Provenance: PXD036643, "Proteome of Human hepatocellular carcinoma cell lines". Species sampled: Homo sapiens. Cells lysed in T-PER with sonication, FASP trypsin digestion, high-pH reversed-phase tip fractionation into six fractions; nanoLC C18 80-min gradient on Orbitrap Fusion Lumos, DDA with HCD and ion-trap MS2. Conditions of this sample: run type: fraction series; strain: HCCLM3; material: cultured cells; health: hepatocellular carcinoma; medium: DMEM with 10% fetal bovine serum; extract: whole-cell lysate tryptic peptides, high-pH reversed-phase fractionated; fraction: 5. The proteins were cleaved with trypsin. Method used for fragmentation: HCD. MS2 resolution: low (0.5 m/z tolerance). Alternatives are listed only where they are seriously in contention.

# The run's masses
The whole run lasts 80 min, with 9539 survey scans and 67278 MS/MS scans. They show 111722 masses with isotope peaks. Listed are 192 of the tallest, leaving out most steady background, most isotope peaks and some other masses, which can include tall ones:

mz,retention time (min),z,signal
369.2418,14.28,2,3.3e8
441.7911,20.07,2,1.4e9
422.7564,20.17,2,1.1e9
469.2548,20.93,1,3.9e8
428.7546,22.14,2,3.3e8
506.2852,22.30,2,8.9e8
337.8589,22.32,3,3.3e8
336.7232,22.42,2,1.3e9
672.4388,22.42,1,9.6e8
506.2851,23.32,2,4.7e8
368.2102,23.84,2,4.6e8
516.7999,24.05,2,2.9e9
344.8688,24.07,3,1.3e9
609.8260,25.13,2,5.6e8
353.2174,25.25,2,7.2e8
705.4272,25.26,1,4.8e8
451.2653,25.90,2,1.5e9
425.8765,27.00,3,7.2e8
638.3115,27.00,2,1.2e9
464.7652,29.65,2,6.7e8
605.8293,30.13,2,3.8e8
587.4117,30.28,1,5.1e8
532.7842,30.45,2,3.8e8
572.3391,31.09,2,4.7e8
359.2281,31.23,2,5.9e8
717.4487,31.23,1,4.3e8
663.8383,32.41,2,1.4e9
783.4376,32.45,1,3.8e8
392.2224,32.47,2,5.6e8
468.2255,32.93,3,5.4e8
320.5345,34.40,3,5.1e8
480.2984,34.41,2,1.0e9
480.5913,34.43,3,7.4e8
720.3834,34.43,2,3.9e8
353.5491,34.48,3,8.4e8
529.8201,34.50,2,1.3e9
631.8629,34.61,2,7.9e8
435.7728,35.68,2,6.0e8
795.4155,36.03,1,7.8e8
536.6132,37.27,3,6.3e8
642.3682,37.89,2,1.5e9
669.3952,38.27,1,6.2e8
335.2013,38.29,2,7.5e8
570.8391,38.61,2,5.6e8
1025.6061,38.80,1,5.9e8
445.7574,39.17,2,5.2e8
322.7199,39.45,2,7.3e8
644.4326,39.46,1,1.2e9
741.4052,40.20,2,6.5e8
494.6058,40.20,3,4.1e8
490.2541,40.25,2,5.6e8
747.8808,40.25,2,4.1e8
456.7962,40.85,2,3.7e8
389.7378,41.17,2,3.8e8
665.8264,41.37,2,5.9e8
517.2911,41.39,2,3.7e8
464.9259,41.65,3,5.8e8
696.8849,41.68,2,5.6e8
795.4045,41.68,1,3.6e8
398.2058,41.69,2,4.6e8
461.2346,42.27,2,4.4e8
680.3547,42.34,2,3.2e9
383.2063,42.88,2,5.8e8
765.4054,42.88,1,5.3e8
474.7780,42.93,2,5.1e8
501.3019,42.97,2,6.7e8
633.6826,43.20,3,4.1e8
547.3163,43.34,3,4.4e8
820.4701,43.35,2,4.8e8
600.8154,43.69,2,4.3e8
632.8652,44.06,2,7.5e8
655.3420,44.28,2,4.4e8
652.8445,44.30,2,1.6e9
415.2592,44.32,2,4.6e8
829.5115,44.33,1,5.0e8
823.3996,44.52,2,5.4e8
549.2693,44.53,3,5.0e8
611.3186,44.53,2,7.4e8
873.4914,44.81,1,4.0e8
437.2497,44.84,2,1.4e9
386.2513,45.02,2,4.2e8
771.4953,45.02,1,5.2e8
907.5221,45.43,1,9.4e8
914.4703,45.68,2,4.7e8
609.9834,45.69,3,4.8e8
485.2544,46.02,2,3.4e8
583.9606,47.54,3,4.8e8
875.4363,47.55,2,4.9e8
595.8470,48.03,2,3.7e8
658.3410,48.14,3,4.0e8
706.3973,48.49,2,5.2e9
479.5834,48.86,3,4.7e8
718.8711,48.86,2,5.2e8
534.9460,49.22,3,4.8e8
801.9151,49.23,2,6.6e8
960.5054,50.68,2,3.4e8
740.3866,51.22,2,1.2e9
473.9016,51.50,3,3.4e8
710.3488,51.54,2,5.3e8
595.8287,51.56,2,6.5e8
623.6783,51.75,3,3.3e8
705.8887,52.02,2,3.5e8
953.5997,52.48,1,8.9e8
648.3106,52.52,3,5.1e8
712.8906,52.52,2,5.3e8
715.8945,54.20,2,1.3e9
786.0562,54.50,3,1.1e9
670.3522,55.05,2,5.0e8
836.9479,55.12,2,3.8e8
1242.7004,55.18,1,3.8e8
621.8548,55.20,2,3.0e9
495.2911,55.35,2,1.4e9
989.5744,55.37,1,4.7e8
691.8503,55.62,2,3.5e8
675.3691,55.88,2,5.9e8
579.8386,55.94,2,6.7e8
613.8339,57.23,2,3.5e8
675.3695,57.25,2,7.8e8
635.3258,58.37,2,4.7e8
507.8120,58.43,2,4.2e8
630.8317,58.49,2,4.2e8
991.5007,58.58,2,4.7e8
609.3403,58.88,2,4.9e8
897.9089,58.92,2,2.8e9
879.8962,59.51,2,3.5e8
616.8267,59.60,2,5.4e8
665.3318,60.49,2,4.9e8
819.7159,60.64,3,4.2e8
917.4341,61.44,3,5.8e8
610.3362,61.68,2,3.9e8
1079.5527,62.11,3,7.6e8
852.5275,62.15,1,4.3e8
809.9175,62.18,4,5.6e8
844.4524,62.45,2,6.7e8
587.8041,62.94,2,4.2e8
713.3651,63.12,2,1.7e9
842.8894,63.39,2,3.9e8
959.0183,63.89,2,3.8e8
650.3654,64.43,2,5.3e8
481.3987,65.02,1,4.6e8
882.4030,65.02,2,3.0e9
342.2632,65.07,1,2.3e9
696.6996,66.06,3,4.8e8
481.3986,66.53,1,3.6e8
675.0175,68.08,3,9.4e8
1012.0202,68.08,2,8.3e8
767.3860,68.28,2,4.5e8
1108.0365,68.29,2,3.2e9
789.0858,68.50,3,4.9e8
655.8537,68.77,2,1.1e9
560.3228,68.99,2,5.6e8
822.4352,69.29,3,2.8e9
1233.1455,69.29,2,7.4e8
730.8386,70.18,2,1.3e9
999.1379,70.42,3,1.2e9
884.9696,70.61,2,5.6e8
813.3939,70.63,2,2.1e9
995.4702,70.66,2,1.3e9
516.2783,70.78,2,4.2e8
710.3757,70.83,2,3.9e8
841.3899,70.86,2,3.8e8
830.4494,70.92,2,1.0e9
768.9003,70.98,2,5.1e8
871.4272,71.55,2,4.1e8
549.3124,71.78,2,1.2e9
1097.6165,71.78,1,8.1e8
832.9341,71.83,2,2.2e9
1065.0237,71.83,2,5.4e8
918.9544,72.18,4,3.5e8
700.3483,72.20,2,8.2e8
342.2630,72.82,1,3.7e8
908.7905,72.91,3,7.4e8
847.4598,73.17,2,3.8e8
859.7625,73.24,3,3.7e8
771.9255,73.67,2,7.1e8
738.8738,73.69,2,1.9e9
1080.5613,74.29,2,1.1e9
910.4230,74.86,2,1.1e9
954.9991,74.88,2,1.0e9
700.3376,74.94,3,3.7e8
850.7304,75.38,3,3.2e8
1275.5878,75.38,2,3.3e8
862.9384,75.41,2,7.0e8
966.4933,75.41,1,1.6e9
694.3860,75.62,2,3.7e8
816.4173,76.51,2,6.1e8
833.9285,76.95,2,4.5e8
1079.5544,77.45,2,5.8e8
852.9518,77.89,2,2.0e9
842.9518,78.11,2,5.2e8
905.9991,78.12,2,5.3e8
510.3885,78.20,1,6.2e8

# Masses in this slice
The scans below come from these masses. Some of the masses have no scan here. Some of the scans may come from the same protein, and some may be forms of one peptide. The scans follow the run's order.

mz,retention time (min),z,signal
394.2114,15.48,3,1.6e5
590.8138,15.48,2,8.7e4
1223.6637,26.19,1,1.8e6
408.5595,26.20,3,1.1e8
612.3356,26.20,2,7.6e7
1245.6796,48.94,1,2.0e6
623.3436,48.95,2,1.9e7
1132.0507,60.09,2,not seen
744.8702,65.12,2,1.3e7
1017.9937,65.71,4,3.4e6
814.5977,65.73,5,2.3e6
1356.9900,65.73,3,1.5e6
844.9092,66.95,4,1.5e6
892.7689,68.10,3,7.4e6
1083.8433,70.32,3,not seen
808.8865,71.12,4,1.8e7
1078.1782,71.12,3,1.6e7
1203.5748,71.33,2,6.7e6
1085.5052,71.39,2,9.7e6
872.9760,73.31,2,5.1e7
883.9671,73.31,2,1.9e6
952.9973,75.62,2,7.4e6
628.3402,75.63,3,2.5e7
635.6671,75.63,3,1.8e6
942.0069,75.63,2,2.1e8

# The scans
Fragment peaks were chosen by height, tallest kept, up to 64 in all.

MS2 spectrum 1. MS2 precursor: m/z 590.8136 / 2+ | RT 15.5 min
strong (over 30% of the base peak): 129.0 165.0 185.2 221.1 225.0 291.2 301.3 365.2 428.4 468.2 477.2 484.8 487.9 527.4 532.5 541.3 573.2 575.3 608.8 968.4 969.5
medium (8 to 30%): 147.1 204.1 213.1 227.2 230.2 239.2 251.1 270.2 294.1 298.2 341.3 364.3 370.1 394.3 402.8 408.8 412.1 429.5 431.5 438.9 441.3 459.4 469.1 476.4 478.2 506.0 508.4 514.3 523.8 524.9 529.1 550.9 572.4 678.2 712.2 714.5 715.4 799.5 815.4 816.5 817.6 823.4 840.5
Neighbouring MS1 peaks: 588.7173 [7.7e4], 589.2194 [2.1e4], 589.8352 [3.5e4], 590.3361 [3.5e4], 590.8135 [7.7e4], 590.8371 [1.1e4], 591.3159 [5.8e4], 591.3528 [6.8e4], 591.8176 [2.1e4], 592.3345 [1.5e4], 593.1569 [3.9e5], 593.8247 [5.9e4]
Possible identities:
* VLGAQHFHSGK, probability 0.99
Protein: E3 ubiquitin-protein ligase TRIM21 (TRIM21, P19474)
Explained peaks: 129.0: y1-H2O | 147.1: y1 | 185.2: a2 | 204.1: y2 | 213.1: b2 | 270.2: b3 | 291.2: y3 | 341.3: b4 | 428.4: y4 | 429.5: y4 iso1 | 484.8: y9++ | 541.3: y10++ | 575.3: y5 | 712.2: y6 | 823.4: y7-NH3 | 840.5: y7 | 968.4: y9 | 969.5: y9 iso1

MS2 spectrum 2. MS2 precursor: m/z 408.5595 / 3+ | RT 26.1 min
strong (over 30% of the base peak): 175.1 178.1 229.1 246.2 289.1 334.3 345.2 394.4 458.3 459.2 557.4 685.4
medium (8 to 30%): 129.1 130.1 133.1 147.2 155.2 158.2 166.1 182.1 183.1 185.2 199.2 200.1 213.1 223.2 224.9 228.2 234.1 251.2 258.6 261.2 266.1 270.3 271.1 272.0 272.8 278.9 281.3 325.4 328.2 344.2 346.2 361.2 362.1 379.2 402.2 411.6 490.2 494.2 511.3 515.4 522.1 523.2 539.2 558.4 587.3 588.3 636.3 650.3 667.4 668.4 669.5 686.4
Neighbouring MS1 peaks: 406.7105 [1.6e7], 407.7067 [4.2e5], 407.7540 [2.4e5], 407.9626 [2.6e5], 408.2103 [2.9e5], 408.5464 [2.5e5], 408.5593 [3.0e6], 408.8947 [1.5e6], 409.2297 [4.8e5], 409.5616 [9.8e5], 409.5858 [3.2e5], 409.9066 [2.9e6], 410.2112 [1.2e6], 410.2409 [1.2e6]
Possible identities:
* C[Carbamidomethyl]QLHQVIVAR, probability 0.99
Protein: Calpain-2 catalytic subunit (CAPN2, P17655)
Explained peaks: 133.1: a1 | 175.1: y1 | 246.2: y2 | 289.1: b2 | 334.3: b5++ | 345.2: y3 | 402.2: b3 | 411.6: y7++ | 458.3: y4 | 539.2: b4 | 557.4: y5 | 558.4: y5 iso1 | 667.4: b5 | 685.4: y6 | 686.4: y6 iso1

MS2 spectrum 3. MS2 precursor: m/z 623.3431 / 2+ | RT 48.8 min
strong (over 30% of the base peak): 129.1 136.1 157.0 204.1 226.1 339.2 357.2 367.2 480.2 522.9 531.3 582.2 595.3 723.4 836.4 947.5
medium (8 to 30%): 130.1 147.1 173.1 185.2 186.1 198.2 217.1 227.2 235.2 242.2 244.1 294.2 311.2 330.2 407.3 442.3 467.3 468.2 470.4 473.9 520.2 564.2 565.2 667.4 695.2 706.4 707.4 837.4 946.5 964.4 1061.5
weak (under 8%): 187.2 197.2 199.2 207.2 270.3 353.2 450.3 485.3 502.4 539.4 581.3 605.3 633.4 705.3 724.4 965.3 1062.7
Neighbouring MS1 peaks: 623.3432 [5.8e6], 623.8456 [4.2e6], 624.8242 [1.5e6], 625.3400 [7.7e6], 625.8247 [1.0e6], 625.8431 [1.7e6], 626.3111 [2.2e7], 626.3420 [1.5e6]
Possible identities:
* LAPQIQDLYGK, probability 0.99
Protein: Ras GTPase-activating-like protein IQGAP1 (IQGAP1, P46940)
Explained peaks: 129.1: y1-H2O | 136.1: Imm-Y | 147.1: y1 | 157.0: a2 | 185.2: b2 | 204.1: y2 | 353.2: y6-H2O++ | 367.2: y3 | 473.9: y8-H2O++ | 480.2: y4 | 531.3: y9++ | 595.3: y5 | 633.4: b6-H2O | 705.3: y6-H2O | 706.4: y6-NH3 | 707.4: y6-NH3 iso1 | 723.4: y6 | 724.4: y6 iso1 | 836.4: y7 | 837.4: y7 iso1 | 946.5: y8-H2O | 947.5: y8-NH3 | 964.4: y8 | 965.3: y8 iso1 | 1061.5: y9 | 1062.7: y9 iso1

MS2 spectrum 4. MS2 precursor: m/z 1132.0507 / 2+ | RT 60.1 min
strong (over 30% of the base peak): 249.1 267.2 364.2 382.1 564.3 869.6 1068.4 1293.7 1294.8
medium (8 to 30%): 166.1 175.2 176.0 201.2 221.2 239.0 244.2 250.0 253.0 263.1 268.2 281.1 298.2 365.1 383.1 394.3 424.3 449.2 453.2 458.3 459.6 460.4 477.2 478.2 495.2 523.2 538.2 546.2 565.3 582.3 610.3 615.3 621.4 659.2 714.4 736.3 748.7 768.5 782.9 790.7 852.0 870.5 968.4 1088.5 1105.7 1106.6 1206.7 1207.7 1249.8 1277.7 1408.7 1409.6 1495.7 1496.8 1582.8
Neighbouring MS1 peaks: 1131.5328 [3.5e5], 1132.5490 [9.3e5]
Possible identities:
* EHDLSVSSDSTHVTFYGLLR, probability 0.99
Protein: Oxysterol-binding protein-related protein 8 (OSBPL8, Q9BZF1)
Explained peaks: 175.2: y1 | 249.1: b2-H2O | 267.2: b2 | 364.2: b3-H2O | 365.1: b3-H2O iso1 | 382.1: b3 | 383.1: b3 iso1 | 458.3: y4 | 477.2: b4-H2O | 495.2: b4 | 564.3: b5-H2O | 565.3: b5-H2O iso1 | 582.3: b5 | 621.4: y5 | 748.7: y13++ or b14++ | 768.5: y6 or b7 | 869.6: y7 | 870.5: y7 iso1 | 1105.7: y9 | 1206.7: y10 | 1207.7: y10 iso1 | 1293.7: y11 | 1294.8: y11 iso1 | 1408.7: y12 | 1409.6: y12 iso1 | 1495.7: y13 or b14 | 1582.8: y14

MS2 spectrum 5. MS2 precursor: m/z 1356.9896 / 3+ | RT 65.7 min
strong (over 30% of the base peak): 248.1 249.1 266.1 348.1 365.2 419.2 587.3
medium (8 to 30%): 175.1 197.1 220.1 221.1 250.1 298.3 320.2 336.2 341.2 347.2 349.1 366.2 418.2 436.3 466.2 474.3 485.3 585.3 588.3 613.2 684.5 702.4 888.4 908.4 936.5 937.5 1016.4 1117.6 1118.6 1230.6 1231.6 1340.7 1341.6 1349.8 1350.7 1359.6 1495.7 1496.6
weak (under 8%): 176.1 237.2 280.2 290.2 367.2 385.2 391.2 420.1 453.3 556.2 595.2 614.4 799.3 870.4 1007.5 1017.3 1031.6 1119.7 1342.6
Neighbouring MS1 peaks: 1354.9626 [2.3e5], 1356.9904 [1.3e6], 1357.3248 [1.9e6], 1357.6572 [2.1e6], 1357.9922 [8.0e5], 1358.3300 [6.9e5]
Possible identities:
* QHVAPVTSVEWHPQDSGVFAASGADHQITQWDLAVER, probability 0.90
Protein: Glutamate-rich WD repeat-containing protein 1 (GRWD1, Q9BQ67)
Explained peaks: 175.1: y1 | 248.1: b2-H2O | 249.1: b2-NH3 | 266.1: b2 | 347.2: b3-H2O | 348.1: b3-NH3 | 365.2: b3 | 366.2: b3 iso1 | 385.2: y3-H2O | 418.2: b4-H2O | 419.2: b4-NH3 | 420.1: b4-NH3 iso1 | 436.3: b4 | 474.3: y4 | 587.3: y5 | 588.3: y5 iso1 | 702.4: y6 | 870.4: y7-H2O | 888.4: y7 | 1016.4: y8 | 1017.3: y8 iso1 | 1031.6: b10-NH3 | 1117.6: y9 | 1118.6: y9 iso1 | 1230.6: y10 | 1231.6: y10 iso1 | 1340.7: y11-H2O or y25-H2O++ | 1349.8: y25++ | 1495.7: y12 | 1496.6: y12 iso1

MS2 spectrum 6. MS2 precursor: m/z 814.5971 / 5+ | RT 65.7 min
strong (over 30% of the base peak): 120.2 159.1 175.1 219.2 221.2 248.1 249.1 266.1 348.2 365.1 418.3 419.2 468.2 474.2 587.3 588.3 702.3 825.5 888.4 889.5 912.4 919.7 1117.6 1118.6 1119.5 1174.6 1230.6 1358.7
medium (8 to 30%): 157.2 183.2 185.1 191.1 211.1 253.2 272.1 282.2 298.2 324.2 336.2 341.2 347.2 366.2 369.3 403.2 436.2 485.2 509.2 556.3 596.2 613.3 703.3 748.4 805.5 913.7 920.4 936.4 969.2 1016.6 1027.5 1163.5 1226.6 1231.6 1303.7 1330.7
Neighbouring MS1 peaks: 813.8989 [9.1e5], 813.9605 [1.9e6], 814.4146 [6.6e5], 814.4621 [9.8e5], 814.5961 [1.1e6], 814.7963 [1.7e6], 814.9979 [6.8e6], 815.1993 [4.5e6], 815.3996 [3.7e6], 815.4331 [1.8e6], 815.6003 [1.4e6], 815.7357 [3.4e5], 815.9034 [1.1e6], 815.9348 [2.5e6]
Same neutral mass as scan 5, in a different charge state and at about the same time. Recurring here: that scan's y1, y4, y5, y6, y7, y8, y9 and y10.
Possible identities:
* QHVAPVTSVEWHPQDSGVFAASGADHQITQWDLAVER, probability 0.99
Protein: Glutamate-rich WD repeat-containing protein 1 (GRWD1, Q9BQ67)
Explained peaks: 120.2: Imm-F | 157.2: y1-H2O | 159.1: Imm-W | 175.1: y1 | 183.2: b3++ | 248.1: b2-H2O | 249.1: b2-NH3 | 266.1: b2 | 347.2: b3-H2O | 348.2: b3-NH3 | 365.1: b3 | 403.2: y3 | 418.3: b4-H2O | 419.2: b4-NH3 | 436.2: b4 | 474.2: y4 | 509.2: y8++ | 587.3: y5 | 588.3: y5 iso1 | 702.3: y6 | 703.3: y6 iso1 | 748.4: y12++ | 888.4: y7 | 889.5: y7 iso1 | 913.7: y16++ | 969.2: b18-H2O++ | 1016.6: y8 | 1117.6: y9 | 1118.6: y9 iso1 | 1230.6: y10 | 1231.6: y10 iso1 | 1358.7: y11

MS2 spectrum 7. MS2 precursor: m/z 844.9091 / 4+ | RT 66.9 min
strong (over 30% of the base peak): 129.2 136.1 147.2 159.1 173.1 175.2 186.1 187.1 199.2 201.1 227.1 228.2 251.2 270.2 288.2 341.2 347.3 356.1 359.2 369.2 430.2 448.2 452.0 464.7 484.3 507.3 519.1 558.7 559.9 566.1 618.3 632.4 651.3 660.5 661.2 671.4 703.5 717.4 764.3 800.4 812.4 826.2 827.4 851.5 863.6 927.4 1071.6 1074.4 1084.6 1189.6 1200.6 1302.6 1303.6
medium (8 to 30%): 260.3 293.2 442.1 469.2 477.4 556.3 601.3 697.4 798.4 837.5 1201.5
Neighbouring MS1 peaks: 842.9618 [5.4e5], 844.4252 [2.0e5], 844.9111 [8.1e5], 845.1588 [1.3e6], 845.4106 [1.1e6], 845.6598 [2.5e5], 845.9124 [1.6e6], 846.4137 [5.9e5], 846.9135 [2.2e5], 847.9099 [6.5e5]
Possible identities:
* KMGEDM[Oxidation]HTIGFGIYEVPEELSGQTNIHLSK, probability 0.80
* KM[Oxidation]GEDMHTIGFGIYEVPEELSGQTNIHLSK, probability 0.20
The fragments leave the site open.
Protein: Calpain-2 catalytic subunit (CAPN2, P17655)
Explained peaks, taking the likeliest candidate: 129.2: y1-H2O | 136.1: Imm-Y | 147.2: y1 | 159.1: b3++ | 260.3: b2 | 347.3: y3 | 484.3: y4 | 632.4: b11++ | 717.4: b13++ | 812.4: y7 | 863.6: b15++ | 1084.6: y10

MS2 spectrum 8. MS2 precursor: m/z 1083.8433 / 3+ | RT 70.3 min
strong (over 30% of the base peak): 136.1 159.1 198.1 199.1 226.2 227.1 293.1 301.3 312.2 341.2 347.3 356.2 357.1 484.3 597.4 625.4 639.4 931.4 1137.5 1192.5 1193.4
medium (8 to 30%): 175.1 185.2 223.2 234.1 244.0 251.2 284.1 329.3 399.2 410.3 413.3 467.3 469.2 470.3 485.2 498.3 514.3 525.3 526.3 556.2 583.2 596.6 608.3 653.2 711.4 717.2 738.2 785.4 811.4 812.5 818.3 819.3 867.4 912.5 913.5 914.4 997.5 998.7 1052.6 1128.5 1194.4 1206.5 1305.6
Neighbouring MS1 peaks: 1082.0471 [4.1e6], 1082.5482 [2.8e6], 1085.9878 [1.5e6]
Possible identities:
* MGEDM[Oxidation]HTIGFGIYEVPEELSGQTNIHLSK via the M+1 peak, probability 0.55
* M[Oxidation]GEDMHTIGFGIYEVPEELSGQTNIHLSK via the M+1 peak, probability 0.35
The fragments leave the site open.
Protein: Calpain-2 catalytic subunit (CAPN2, P17655)
Explained peaks, taking the likeliest candidate: 136.1: Imm-Y | 234.1: y2 | 329.3: y3-H2O | 347.3: y3 | 356.2: y6++ | 467.3: y4-NH3 | 484.3: y4 | 597.4: y5 | 653.2: b12++ | 711.4: y6 | 717.2: b6 | 811.4: y22+++ | 812.5: y7 | 818.3: b7 | 931.4: b8 | 997.5: y9 | 1192.5: b11 | 1305.6: b12

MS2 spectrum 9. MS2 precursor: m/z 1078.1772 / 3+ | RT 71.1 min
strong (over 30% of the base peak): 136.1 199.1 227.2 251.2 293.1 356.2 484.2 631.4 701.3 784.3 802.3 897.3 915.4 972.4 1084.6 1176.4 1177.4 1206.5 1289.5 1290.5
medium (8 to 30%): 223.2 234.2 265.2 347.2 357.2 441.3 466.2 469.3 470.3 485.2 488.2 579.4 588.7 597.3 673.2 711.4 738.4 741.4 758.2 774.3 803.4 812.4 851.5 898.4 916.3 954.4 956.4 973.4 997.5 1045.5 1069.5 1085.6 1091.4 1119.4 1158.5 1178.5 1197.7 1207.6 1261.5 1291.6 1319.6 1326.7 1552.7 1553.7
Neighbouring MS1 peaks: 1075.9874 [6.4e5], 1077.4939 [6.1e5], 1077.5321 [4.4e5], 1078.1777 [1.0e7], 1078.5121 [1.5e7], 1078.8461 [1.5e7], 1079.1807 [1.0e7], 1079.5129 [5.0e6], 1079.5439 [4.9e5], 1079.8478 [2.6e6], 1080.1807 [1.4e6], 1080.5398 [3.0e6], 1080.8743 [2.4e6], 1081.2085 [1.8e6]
Possible identities:
* MGEDMHTIGFGIYEVPEELSGQTNIHLSK, probability 0.99
Protein: Calpain-2 catalytic subunit (CAPN2, P17655)
Explained peaks: 136.1: Imm-Y | 234.2: y2 | 347.2: y3 | 356.2: y6++ | 466.2: y4-H2O | 484.2: y4 | 485.2: y4 iso1 | 579.4: y5-H2O | 597.3: y5 | 673.2: a6 | 701.3: b6 | 711.4: y6 | 774.3: a7 | 784.3: b7-H2O | 802.3: b7 | 803.4: b7 iso1 | 812.4: y7 | 897.3: b8-H2O | 898.4: b8-H2O iso1 | 915.4: b8 | 916.3: b8 iso1 | 954.4: b9-H2O or b17++ | 972.4: b9 | 973.4: b9 iso1 | 997.5: y9 | 1084.6: y10 | 1085.6: y10 iso1 | 1091.4: a10 | 1119.4: b10 | 1158.5: b11-H2O | 1176.4: b11 | 1177.4: b11 iso1 | 1197.7: y11 | 1261.5: b23++ or a12 | 1289.5: b12 | 1290.5: b12 iso1 | 1326.7: y12 | 1552.7: y14 | 1553.7: y14 iso1

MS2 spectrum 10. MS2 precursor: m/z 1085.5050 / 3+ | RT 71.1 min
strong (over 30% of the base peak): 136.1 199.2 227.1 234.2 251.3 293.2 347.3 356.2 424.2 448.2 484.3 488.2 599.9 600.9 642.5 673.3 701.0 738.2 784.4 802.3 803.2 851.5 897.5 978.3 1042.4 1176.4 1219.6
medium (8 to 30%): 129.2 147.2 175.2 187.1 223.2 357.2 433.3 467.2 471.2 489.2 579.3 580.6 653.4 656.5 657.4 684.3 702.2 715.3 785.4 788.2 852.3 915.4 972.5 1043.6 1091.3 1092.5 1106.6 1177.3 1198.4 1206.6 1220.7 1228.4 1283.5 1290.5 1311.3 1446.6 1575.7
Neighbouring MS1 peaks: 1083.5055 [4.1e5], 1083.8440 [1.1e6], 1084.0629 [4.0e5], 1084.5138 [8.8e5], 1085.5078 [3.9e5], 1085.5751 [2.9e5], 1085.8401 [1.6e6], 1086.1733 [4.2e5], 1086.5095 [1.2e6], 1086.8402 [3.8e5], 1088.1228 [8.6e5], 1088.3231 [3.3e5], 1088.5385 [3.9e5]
Possible identities: unidentified

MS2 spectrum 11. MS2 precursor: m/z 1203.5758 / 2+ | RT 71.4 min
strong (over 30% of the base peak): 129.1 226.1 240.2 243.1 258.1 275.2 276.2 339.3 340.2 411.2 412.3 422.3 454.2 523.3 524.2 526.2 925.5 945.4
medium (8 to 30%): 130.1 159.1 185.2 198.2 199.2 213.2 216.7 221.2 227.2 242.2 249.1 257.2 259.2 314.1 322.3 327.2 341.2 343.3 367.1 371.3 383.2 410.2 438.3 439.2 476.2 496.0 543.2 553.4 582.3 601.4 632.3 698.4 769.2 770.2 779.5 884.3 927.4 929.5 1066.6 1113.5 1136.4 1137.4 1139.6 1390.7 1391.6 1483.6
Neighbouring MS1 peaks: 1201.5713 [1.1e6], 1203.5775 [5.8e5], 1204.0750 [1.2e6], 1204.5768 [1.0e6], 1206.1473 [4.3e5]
Possible identities:
* GSLLGC[Carbamidomethyl]SIDITSAADSEAITFQK and a sodium ion in place of a proton (+21.982 Da), position not fixed by the fragments, probability 0.40
* another sequence or form, probability 0.60
Protein: Calpain-2 catalytic subunit (CAPN2, P17655), if the peptide is right
Explained peaks: 129.1: y1-H2O | 240.2: b3-H2O | 257.2: y2-H2O | 258.1: b3 | 275.2: y2 | 343.3: a4 | 371.3: b4 | 410.2: b5-H2O | 422.3: y3 | 523.3: y4 | 925.5: b9 | 1139.6: b11 | 1483.6: b15

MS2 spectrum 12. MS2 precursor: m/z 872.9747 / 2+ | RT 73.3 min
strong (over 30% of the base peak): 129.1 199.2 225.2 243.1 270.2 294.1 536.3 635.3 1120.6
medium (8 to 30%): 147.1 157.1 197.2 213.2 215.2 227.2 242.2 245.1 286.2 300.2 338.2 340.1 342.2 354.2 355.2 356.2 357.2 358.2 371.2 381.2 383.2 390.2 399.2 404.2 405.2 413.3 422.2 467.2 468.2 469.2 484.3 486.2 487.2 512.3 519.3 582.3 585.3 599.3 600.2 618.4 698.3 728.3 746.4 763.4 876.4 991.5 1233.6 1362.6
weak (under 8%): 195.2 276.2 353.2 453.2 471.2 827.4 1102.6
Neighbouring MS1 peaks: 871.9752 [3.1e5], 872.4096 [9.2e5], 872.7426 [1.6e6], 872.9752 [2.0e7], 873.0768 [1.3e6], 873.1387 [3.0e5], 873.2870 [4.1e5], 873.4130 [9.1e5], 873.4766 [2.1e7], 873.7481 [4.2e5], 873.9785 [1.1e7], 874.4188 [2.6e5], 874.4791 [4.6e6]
Possible identities:
* GVLLEIEDLQVNQFK, probability 0.99
Protein: Ras GTPase-activating-like protein IQGAP1 (IQGAP1, P46940)
Explained peaks: 129.1: a2 | 147.1: y1 | 157.1: b2 | 242.2: a3 | 270.2: b3 | 276.2: y2-H2O | 294.1: y2 | 383.2: b4 | 404.2: y3-H2O | 405.2: y3-NH3 | 422.2: y3 | 484.3: a5 | 512.3: b5 | 519.3: y4-NH3 | 536.3: y4 | 618.4: y5-NH3 | 635.3: y5 | 746.4: y6-NH3 | 763.4: y6 | 876.4: y7 | 991.5: y8 | 1102.6: y9-H2O | 1120.6: y9 | 1233.6: y10 | 1362.6: y11

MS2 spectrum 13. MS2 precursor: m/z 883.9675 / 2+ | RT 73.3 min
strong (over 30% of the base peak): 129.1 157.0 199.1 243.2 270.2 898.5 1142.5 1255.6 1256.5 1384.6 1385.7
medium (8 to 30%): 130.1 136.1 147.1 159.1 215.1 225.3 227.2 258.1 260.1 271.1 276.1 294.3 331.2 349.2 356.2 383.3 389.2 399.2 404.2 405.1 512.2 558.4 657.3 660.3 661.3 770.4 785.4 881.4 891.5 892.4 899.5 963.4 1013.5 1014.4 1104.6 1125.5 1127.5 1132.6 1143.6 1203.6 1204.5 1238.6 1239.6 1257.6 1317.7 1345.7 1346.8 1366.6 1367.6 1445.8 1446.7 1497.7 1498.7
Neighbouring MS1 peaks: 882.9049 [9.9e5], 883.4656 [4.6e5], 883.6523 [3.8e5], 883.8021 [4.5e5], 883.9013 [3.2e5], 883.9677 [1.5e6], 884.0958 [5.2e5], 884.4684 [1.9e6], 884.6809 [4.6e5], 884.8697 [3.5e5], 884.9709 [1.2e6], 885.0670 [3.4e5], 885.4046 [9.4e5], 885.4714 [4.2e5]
Possible identities: not identified

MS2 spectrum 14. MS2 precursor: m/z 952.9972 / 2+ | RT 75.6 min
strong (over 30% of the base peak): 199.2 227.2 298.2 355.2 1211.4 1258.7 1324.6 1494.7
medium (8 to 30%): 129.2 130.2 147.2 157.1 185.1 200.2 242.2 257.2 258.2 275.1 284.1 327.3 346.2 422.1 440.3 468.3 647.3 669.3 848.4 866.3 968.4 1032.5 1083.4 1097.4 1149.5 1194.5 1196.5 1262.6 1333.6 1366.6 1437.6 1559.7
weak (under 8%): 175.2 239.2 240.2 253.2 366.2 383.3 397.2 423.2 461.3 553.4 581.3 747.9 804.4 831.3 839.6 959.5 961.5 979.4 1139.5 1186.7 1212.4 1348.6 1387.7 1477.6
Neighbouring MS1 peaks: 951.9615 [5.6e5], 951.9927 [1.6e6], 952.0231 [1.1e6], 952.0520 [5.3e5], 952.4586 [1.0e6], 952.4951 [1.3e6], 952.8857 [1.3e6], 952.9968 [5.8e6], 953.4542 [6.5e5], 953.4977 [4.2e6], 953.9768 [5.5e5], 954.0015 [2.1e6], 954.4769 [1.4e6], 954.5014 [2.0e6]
Possible identities:
* ILAIGLINEALDEGDAQK, carrying a sodium ion in place of a proton (+21.982 Da) at an undetermined site, probability 0.90
Protein: Ras GTPase-activating-like protein IQGAP1 (IQGAP1, P46940)
Explained peaks: 129.2: y1-H2O | 147.2: y1 | 199.2: a2 | 227.2: b2 | 257.2: y2-H2O | 258.2: y2-NH3 | 275.1: y2 | 298.2: b3 | 346.2: y3 | 383.3: a4 | 440.3: a5 | 461.3: y4 | 468.3: b5 | 553.4: a6 | 581.3: b6 | 647.3: y6 | 747.9: y14++ | 804.4: y15++ | 968.4: y9 | 1097.4: y10 | 1194.5: y11-NH3 | 1211.4: y11 | 1212.4: y11 iso1 | 1258.7: b12 | 1324.6: y12 | 1387.7: b13 | 1437.6: y13 | 1477.6: y14-NH3 | 1494.7: y14 | 1559.7: b15

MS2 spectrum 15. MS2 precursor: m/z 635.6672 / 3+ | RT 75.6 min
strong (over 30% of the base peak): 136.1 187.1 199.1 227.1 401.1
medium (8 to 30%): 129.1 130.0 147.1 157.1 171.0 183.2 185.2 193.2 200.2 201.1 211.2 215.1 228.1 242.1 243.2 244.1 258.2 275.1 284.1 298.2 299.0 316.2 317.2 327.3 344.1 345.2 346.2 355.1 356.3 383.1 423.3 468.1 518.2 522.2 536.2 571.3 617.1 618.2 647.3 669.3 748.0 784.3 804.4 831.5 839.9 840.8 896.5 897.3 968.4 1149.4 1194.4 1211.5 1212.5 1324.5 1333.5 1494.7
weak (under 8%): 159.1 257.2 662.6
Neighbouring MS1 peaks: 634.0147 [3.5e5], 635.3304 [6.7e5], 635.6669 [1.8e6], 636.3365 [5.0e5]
Same neutral mass as scan 14, in a different charge state and at about the same time. A modification may sit on another residue here, which would move the fragments between the two sites. The peaks in common include that scan's y2, y3, y9, y11, y12, y14, y14++ and y15++.
Possible identities:
* ILAIGLINEALDEGDAQK plus a sodium ion in place of a proton (+21.982 Da), site not determined, probability 0.90
Protein: Ras GTPase-activating-like protein IQGAP1 (IQGAP1, P46940)
Explained peaks: 129.1: y1-H2O | 147.1: y1 | 199.1: a2 | 227.1: b2 | 242.1: y4++ | 257.2: y2-H2O | 275.1: y2 | 298.2: b3 | 346.2: y3 | 468.1: b5 | 522.2: y5-H2O | 662.6: y12++ | 669.3: y6 | 748.0: y14++ | 784.3: y7 | 804.4: y15++ | 839.9: y16++ | 896.5: y17++ | 897.3: y8 | 968.4: y9 | 1211.5: y11 | 1212.5: y11 iso1 | 1324.5: y12 | 1494.7: y14

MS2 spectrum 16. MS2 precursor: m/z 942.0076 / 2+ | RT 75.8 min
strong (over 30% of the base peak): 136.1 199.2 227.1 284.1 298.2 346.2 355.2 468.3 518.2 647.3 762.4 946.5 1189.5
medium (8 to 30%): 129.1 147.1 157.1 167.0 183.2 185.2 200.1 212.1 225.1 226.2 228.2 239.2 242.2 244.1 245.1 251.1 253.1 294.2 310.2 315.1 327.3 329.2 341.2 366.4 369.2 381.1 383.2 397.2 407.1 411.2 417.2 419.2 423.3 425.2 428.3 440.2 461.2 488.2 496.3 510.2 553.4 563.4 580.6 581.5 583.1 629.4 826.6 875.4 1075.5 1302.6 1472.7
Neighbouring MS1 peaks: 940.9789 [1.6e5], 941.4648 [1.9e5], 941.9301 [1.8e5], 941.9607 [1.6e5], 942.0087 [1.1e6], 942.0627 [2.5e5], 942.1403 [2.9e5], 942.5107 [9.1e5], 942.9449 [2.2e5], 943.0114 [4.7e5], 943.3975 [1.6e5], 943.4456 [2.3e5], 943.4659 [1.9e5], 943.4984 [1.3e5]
Against scan 15, the neutral mass is about 21.98 Da lighter. Shared peaks include scan 15's b2, b3, b5, y1 and y3. Moved by the same mass: scan 15's y6 to 647.3, y7 to 762.4, y8 to 875.4, y9 to 946.5, y11 to 1189.5.
Possible identities:
* ILAIGLINEALDEGDAQK, probability 0.99
Protein: Ras GTPase-activating-like protein IQGAP1 (IQGAP1, P46940)
Explained peaks: 147.1: y1 | 199.2: a2 | 227.1: b2 | 298.2: b3 | 329.2: y3-NH3 | 346.2: y3 | 383.2: a4 | 411.2: b4 | 461.2: y4 | 468.3: b5 | 518.2: y5 | 553.4: a6 | 563.4: b6-H2O | 581.5: b6 | 629.4: y6-H2O | 647.3: y6 | 762.4: y7 | 875.4: y8 | 946.5: y9 | 1075.5: y10 | 1189.5: y11 | 1302.6: y12 | 1472.7: y14

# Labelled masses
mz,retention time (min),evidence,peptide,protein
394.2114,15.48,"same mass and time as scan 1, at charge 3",VLGAQHFHSGK,TRIM21
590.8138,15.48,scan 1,VLGAQHFHSGK,TRIM21
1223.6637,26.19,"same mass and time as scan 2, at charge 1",C[Carbamidomethyl]QLHQVIVAR,CAPN2
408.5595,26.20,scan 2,C[Carbamidomethyl]QLHQVIVAR,CAPN2
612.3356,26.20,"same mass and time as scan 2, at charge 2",C[Carbamidomethyl]QLHQVIVAR,CAPN2
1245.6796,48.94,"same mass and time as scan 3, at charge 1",LAPQIQDLYGK,IQGAP1
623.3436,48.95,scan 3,LAPQIQDLYGK,IQGAP1
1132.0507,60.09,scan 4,EHDLSVSSDSTHVTFYGLLR,OSBPL8
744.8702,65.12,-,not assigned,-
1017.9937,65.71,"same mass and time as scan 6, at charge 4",QHVAPVTSVEWHPQDSGVFAASGADHQITQWDLAVER,GRWD1
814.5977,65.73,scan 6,QHVAPVTSVEWHPQDSGVFAASGADHQITQWDLAVER,GRWD1
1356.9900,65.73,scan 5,QHVAPVTSVEWHPQDSGVFAASGADHQITQWDLAVER,GRWD1
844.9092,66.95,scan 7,KMGEDM[Oxidation]HTIGFGIYEVPEELSGQTNIHLSK (site uncertain),CAPN2
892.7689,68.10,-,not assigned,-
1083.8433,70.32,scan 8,MGEDM[Oxidation]HTIGFGIYEVPEELSGQTNIHLSK via the M+1 peak (site uncertain),CAPN2
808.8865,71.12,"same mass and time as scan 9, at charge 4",MGEDMHTIGFGIYEVPEELSGQTNIHLSK,CAPN2
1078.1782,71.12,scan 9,MGEDMHTIGFGIYEVPEELSGQTNIHLSK,CAPN2
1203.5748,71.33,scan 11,GSLLGC[Carbamidomethyl]SIDITSAADSEAITFQK with a sodium ion in place of a proton (+21.982 Da); the site is not settled (only a guess),"CAPN2, if the peptide is right"
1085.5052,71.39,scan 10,not assigned,-
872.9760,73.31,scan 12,GVLLEIEDLQVNQFK,IQGAP1
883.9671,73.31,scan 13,not assigned,-
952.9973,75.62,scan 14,"ILAIGLINEALDEGDAQK plus a sodium ion in place of a proton (+21.982 Da), site not determined",IQGAP1
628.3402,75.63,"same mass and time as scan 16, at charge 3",ILAIGLINEALDEGDAQK,IQGAP1
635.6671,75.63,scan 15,ILAIGLINEALDEGDAQK + a sodium ion in place of a proton (+21.982 Da) (site open),IQGAP1
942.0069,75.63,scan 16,ILAIGLINEALDEGDAQK,IQGAP1

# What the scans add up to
- Scans 2, 7, 8 and 9: 3 peptides of Calpain-2 catalytic subunit (CAPN2, P17655). These scans cover residues 421-450 and 640-649 of its 700 residues. Scan 11 may belong here too.
- Scans 3, 12, 14, 15 and 16: 3 peptides of Ras GTPase-activating-like protein IQGAP1 (IQGAP1, P46940). These scans cover residues 164-174, 539-556 and 1572-1586 of its 1657 residues.